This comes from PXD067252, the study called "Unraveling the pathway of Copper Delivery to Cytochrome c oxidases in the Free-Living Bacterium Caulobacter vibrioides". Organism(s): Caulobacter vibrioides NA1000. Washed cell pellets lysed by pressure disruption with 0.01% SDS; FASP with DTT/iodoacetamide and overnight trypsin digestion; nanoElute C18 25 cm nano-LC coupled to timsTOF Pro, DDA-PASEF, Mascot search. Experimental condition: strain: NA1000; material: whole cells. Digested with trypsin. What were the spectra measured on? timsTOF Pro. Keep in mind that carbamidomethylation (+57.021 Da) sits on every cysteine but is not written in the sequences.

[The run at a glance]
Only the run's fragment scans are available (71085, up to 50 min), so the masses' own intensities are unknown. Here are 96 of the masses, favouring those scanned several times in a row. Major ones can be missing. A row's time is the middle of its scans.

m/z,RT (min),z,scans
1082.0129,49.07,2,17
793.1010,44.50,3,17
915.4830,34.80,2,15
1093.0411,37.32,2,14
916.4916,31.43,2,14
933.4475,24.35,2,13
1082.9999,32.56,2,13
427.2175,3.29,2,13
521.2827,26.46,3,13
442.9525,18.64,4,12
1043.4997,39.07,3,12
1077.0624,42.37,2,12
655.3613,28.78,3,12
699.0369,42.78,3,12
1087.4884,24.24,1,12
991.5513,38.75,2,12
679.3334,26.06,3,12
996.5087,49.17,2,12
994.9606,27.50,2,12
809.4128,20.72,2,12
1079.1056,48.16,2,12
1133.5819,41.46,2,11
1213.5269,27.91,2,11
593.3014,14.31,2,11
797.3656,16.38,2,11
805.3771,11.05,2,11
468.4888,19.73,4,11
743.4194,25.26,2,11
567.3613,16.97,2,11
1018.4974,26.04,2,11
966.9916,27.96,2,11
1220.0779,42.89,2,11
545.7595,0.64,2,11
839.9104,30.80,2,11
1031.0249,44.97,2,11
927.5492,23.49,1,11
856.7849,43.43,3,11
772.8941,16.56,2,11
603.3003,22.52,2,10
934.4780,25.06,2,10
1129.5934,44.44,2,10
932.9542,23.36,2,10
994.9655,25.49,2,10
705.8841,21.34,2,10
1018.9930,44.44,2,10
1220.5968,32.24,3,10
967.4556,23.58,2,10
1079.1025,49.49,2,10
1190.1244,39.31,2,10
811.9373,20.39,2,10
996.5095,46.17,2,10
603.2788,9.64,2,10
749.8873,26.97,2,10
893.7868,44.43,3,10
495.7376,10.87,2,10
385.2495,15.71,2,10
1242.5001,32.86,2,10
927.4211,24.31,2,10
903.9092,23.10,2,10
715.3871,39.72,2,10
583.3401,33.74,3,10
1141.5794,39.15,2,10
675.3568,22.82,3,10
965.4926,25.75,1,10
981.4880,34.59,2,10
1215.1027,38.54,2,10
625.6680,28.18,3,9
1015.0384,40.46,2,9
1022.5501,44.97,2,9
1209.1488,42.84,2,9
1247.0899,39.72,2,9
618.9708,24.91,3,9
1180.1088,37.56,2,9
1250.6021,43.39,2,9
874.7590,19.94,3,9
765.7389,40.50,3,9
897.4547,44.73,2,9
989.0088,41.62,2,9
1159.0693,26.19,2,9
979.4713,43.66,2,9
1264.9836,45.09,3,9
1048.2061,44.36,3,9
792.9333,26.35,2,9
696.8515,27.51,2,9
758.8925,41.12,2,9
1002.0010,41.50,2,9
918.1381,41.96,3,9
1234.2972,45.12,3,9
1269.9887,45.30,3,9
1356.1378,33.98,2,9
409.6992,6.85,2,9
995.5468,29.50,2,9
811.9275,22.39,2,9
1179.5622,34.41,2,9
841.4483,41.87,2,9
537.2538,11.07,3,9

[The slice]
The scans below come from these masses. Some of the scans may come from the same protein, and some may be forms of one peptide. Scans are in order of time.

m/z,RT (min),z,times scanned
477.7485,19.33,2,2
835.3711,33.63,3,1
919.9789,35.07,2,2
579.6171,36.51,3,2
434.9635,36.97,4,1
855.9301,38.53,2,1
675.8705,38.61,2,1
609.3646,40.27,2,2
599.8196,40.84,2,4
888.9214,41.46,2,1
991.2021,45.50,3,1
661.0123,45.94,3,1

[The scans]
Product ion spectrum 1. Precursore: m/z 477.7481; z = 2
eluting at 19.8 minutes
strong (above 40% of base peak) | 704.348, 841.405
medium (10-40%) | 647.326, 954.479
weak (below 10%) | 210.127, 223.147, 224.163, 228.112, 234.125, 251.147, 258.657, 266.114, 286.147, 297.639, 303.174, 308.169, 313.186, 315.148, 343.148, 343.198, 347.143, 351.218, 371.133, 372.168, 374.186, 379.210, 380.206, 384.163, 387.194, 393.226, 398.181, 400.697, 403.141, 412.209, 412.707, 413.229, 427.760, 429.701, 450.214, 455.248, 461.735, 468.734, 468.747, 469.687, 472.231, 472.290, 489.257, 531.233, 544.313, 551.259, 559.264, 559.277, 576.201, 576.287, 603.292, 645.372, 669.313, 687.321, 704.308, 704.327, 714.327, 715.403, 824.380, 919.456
Labelled peaks: 303.174 y3 +GAR | 489.257 y4 +W | 576.287 y5 +S | 647.326 y6 +A | 704.348 y7 +G | 841.405 y8 +H | 251.147 b2 +IH | 308.169 b3 +G | 379.210 b4 +A | 286.147 y3-NH3 | 472.231 y4-NH3 | 559.264 y5-NH3 | 687.321 y7-NH3 | 824.380 y8-NH3 | 412.209 y8-H2O^2 | 468.747 p-H2O^2
What it could be:
  IHGASWGAR: firm
Protein: Killing protein CdzD (cdzD, A0A0H3J1I9)

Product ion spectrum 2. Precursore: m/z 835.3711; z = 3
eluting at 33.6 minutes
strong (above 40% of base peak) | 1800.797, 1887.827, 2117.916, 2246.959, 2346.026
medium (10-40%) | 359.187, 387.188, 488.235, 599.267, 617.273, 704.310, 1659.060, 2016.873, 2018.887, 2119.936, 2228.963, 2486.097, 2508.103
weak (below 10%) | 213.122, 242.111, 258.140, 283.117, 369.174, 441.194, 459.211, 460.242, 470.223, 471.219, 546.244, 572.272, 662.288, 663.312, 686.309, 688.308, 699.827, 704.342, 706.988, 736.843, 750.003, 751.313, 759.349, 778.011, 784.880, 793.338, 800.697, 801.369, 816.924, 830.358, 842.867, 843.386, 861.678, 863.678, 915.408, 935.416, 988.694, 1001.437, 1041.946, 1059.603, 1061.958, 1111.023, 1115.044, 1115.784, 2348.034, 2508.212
Labelled peaks: 662.288 y5 | 793.338 y6 +M | 759.349 y12^2 | 1800.797 y15 +PGE | 1887.827 y16 +S | 2016.873 y17 +E | 2117.916 y18 +T | 2246.959 y19 +E | 2346.026 y20 +V | 387.188 b4 | 488.235 b5 +T | 617.273 b6 +E | 704.310 b7 +S | 801.369 b8 +P | 572.272 b11^2 +GER | 935.416 y16-H2O^2 | 2228.963 y19-H2O | 369.174 b4-H2O | 470.223 b5-H2O | 599.267 b6-H2O | 460.242 a5 | 459.211 internal VETE
What it could be:
  SAVETESPGERPDQLDMGEWDR: firm
Protein: Transglutaminase-like enzyme (CCNA_01672, A0A0H3C8M8)

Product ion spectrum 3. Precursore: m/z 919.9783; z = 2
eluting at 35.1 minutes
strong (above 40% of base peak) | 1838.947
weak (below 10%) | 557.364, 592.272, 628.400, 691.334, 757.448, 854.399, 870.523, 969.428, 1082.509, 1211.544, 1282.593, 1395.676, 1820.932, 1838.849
Labelled peaks: 592.272 y6 | 691.334 y7 +V | 854.399 y8 +Y | 969.428 y9 +D | 1082.509 y10 +I | 1211.544 y11 +E | 1282.593 y12 +A | 1395.676 y13 +L | 557.364 b5 | 628.400 b6 +A | 757.448 b7 +E | 870.523 b8 +I | 1838.947 p
What it could be:
  KTLTLAEIDYVSGGSER: firm
Protein: Killing protein CdzD (cdzD, A0A0H3J1I9)

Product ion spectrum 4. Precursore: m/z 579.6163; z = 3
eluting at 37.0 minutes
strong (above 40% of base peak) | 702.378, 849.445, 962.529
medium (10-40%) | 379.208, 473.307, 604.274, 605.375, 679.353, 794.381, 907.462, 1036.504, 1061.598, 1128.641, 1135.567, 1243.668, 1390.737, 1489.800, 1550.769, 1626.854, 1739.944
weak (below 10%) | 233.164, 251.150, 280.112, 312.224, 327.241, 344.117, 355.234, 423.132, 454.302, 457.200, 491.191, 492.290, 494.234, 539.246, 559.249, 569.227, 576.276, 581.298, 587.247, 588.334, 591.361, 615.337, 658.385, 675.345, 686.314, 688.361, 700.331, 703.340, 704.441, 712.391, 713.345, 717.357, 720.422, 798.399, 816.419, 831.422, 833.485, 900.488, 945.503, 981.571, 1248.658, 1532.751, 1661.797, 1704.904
Labelled peaks: 615.337 y5 | 712.391 y6 +P | 981.571 y8 +LR | 1128.641 y9 +F | 1243.668 y10 +D | 1390.737 y11 +F | 1550.769 y12 +C | 1532.751 y12-H2O | 1661.797 y13-H2O
What it could be:
  GECFDFLRPHGFVR: firm
Protein: Transglutaminase-like enzyme (CCNA_01672, A0A0H3C8M8)

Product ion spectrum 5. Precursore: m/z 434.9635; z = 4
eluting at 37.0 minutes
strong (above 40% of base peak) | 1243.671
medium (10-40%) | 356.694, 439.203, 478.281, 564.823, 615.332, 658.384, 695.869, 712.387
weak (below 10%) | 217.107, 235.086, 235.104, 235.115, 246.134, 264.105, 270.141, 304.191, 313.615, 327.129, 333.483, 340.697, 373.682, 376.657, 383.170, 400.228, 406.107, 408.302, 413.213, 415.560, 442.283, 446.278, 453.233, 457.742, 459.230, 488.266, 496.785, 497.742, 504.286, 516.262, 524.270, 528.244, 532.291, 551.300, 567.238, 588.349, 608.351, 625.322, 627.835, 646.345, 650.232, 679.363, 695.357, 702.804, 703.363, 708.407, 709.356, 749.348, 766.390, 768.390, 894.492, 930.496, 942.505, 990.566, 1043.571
The same neutral mass as scan 4, in a different charge state and at about the same time. Shared peaks include scan 4's y5, y6 and y10.
Labelled peaks: 478.281 y4 | 615.332 y5 +H | 712.387 y6 +P | 356.694 y6^2 | 564.823 y9^2 +FLR | 1243.671 y10 +D | 695.869 y11^2 +F | 695.357 y6-NH3
What it could be:
  GECFDFLRPHGFVR: good
Protein: Transglutaminase-like enzyme (CCNA_01672, A0A0H3C8M8)

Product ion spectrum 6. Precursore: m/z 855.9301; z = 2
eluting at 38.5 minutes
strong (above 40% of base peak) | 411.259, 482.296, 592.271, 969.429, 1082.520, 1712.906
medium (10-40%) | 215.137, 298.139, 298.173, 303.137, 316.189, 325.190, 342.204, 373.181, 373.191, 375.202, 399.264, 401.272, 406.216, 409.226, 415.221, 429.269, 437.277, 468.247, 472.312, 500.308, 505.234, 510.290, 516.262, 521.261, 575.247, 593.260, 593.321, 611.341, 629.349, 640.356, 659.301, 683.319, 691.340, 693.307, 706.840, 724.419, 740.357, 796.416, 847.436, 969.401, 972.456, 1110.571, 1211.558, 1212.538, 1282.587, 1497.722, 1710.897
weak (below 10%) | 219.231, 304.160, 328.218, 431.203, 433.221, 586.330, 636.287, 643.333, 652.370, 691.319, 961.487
Against scan 3, this peptide measures about 128.10 Da lighter. Recurring here: scan 3's y6, y7, y9, y10, y11 and y12. Shifted by that mass: scan 3's b5 to 429.269 (b4 here), b6 to 500.308 (b5 here), b7 to 629.349 (b6 here).
Labelled peaks: 304.160 y2 +ER | 505.234 y5 +GGS | 592.271 y6 +S | 691.340 y7 +V | 969.429 y9 +DY | 1082.520 y10 +I | 1211.558 y11 +E | 1282.587 y12 +A | 215.137 b2 +TL | 316.189 b3 +T | 429.269 b4 +L | 500.308 b5 +A | 629.349 b6 +E | 373.181 y3-H2O | 575.247 y6-NH3 | 740.357 y14-NH3^2 | 796.416 y15-H2O^2 | 298.173 b3-H2O | 411.259 b4-H2O | 482.296 b5-H2O | 611.341 b6-H2O | 724.419 b7-H2O | 472.312 a5 | 415.221 internal TLAE
What it could be:
  TLTLAEIDYVSGGSER: firm
Protein: Killing protein CdzD (cdzD, A0A0H3J1I9)

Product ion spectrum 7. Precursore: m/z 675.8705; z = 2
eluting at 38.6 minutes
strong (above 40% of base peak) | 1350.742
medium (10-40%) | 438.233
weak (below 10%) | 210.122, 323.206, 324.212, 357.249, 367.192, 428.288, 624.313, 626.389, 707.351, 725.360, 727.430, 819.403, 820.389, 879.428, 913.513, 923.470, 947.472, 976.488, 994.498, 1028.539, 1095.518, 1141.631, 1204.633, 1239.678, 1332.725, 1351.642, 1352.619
Labelled peaks: none made
What it could be: unassigned

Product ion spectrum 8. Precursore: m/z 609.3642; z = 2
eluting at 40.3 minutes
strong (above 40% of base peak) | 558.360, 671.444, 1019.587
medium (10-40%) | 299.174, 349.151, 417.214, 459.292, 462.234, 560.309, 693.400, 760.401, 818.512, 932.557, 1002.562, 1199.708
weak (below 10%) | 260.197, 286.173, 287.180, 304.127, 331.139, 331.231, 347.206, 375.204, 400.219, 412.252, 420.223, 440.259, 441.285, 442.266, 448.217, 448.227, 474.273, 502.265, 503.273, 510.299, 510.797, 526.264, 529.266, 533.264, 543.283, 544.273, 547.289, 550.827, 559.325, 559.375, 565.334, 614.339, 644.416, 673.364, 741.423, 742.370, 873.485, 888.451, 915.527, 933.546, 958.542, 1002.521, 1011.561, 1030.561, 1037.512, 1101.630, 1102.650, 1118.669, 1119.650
Labelled peaks: 260.197 y2 +LK | 331.231 y3 +A | 459.292 y4 +Q | 558.360 y5 +V | 671.444 y6 +I | 818.512 y7 +F | 932.557 y8 +N | 1019.587 y9 +S | 510.299 y9^2 | 286.173 b3 +VVS | 400.219 b4 +N | 547.289 b5 +F | 958.542 b9 | 441.285 y4-H2O | 442.266 y4-NH3 | 915.527 y8-NH3 | 1002.562 y9-NH3 | 1101.630 y10-NH3 | 550.827 y10-H2O^2 | 741.423 b7-H2O | 331.139 internal SNF-H2O | 349.151 internal SNF | 375.204 internal NFI | 412.252 internal IVQA | 448.217 internal VSNF | 462.234 internal SNFI | 474.273 internal NFIV | 510.797 y9^2 13C
What it could be:
  VVSNFIVQALK: firm
Protein: dTDP-glucose 4,6-dehydratase (CCNA_01204, A0A0H3C7D3)

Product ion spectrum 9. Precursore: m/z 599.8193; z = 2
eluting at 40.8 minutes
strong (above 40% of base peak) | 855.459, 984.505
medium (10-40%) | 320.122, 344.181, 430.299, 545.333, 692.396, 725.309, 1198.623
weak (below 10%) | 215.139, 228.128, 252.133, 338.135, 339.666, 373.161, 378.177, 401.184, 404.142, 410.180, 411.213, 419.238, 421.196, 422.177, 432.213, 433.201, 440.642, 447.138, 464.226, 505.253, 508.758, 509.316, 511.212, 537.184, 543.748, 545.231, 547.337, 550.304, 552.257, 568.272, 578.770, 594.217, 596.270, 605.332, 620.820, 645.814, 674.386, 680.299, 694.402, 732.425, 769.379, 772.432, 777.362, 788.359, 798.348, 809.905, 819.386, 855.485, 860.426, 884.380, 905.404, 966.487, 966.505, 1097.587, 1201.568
Labelled peaks: 430.299 y4 | 545.333 y5 +D | 692.396 y6 +F | 855.459 y7 +Y | 984.505 y8 +E | 1097.587 y9 +I | 215.139 b2 +TI | 344.181 b3 +E | 674.386 y6-H2O | 966.487 y8-H2O | 320.122 internal FDG
What it could be:
  TIEYFDGLLK: firm
Protein: dTDP-glucose 4,6-dehydratase (CCNA_01204, A0A0H3C7D3)

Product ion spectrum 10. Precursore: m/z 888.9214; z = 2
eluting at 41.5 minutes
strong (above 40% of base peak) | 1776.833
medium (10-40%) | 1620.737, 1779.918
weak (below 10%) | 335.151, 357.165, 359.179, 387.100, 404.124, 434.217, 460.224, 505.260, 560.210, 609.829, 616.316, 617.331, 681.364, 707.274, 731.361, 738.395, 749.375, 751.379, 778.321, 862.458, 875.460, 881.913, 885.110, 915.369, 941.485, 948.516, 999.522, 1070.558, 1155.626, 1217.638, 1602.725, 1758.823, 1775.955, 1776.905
Labelled peaks: 335.151 y2 +CR | 434.217 y3 +V | 505.260 y4 +A | 749.375 y6 +ML | 862.458 y7 +I | 999.522 y8 +H | 1070.558 y9 +A | 1217.638 y10 +F | 1620.737 y13 +CQD | 560.210 b5 | 707.274 b6 +F | 778.321 b7 +A | 915.369 b8 +H | 1602.725 b14 | 1776.833 p | 404.124 internal CQD
What it could be:
  GVCQDFAHIMLAVCR: firm
Protein: Transglutaminase-like enzyme (CCNA_01672, A0A0H3C8M8)

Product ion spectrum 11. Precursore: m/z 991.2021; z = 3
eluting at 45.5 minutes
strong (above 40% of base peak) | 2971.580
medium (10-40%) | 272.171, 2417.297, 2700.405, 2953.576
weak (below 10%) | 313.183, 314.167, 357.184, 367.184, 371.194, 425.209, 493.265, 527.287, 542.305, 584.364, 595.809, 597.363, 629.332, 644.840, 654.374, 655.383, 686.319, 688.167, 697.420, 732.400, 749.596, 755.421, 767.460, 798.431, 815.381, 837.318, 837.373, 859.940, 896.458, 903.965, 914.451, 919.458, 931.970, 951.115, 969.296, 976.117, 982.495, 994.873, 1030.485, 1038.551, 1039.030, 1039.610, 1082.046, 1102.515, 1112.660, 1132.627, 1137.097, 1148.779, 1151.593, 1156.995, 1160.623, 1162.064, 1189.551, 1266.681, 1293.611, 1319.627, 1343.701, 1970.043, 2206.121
Labelled peaks: 272.171 y2 +PR | 686.319 y6 | 896.458 y8 +PL | 644.840 y11^2 +VHR | 1038.551 y19^2 | 2417.297 y22 +VLE | 313.183 b3 +QLA | 654.374 b6 +ELV | 767.460 b7 +L | 2700.405 b25 | 425.209 b4-NH3 | 2971.580 p
What it could be:
  QLAELVLELTGSQSTIVHRPLPSDDPR: good
Protein: dTDP-glucose 4,6-dehydratase (CCNA_01204, A0A0H3C7D3)

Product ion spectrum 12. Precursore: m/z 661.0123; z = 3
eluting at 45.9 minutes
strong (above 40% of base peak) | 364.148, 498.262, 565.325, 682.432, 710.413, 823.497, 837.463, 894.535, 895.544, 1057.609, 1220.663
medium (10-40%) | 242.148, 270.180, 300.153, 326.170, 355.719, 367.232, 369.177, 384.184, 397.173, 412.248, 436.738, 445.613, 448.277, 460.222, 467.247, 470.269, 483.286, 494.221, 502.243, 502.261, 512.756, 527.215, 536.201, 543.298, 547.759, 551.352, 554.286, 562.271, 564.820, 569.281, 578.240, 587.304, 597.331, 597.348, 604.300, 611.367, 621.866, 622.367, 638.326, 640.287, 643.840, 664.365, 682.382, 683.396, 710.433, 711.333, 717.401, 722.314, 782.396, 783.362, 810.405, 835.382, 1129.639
Labelled peaks: 270.180 b3 +LVG | 412.248 b5 +AA | 483.286 b6 +A | 597.331 b8 +GG | 710.413 b9 +I | 823.497 b10 +L | 894.535 b11 +A | 1057.609 b12 +Y | 835.382 y8-H2O | 895.544 b11 13C
What it could be:
  LVGAAAGGILAYALYEAVDGS: good
Protein: Killing protein CdzD (cdzD, A0A0H3J1I9)

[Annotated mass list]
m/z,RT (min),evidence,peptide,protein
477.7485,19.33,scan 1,IHGASWGAR,cdzD
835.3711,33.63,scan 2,SAVETESPGERPDQLDMGEWDR,Transglutaminase-like enzyme (A0A0H3C8M8)
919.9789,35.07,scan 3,KTLTLAEIDYVSGGSER,cdzD
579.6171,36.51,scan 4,GECFDFLRPHGFVR,Transglutaminase-like enzyme (A0A0H3C8M8)
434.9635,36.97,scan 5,GECFDFLRPHGFVR,Transglutaminase-like enzyme (A0A0H3C8M8)
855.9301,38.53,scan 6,TLTLAEIDYVSGGSER,cdzD
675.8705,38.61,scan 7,not assigned,-
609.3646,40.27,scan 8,VVSNFIVQALK,"dTDP-glucose 4,6-dehydratase (A0A0H3C7D3)"
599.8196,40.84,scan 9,TIEYFDGLLK,"dTDP-glucose 4,6-dehydratase (A0A0H3C7D3)"
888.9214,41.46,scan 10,GVCQDFAHIMLAVCR,Transglutaminase-like enzyme (A0A0H3C8M8)
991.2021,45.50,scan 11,QLAELVLELTGSQSTIVHRPLPSDDPR,"dTDP-glucose 4,6-dehydratase (A0A0H3C7D3)"
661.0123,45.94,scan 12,LVGAAAGGILAYALYEAVDGS,cdzD

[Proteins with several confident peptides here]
- Scans 1, 3, 6 and 12: 4 peptides of Killing protein CdzD (cdzD, A0A0H3J1I9). These scans cover residues 2-18, 41-49 and 64-84 of its 84 residues.
- Scans 2, 4, 5 and 10: 3 peptides of Transglutaminase-like enzyme (CCNA_01672, A0A0H3C8M8). These scans cover residues 78-99, 107-120 and 179-193 of its 325 residues.
- Scans 8, 9 and 11: 3 peptides of dTDP-glucose 4,6-dehydratase (CCNA_01204, A0A0H3C7D3). These scans cover residues 188-198, 250-276 and 304-313 of its 315 residues.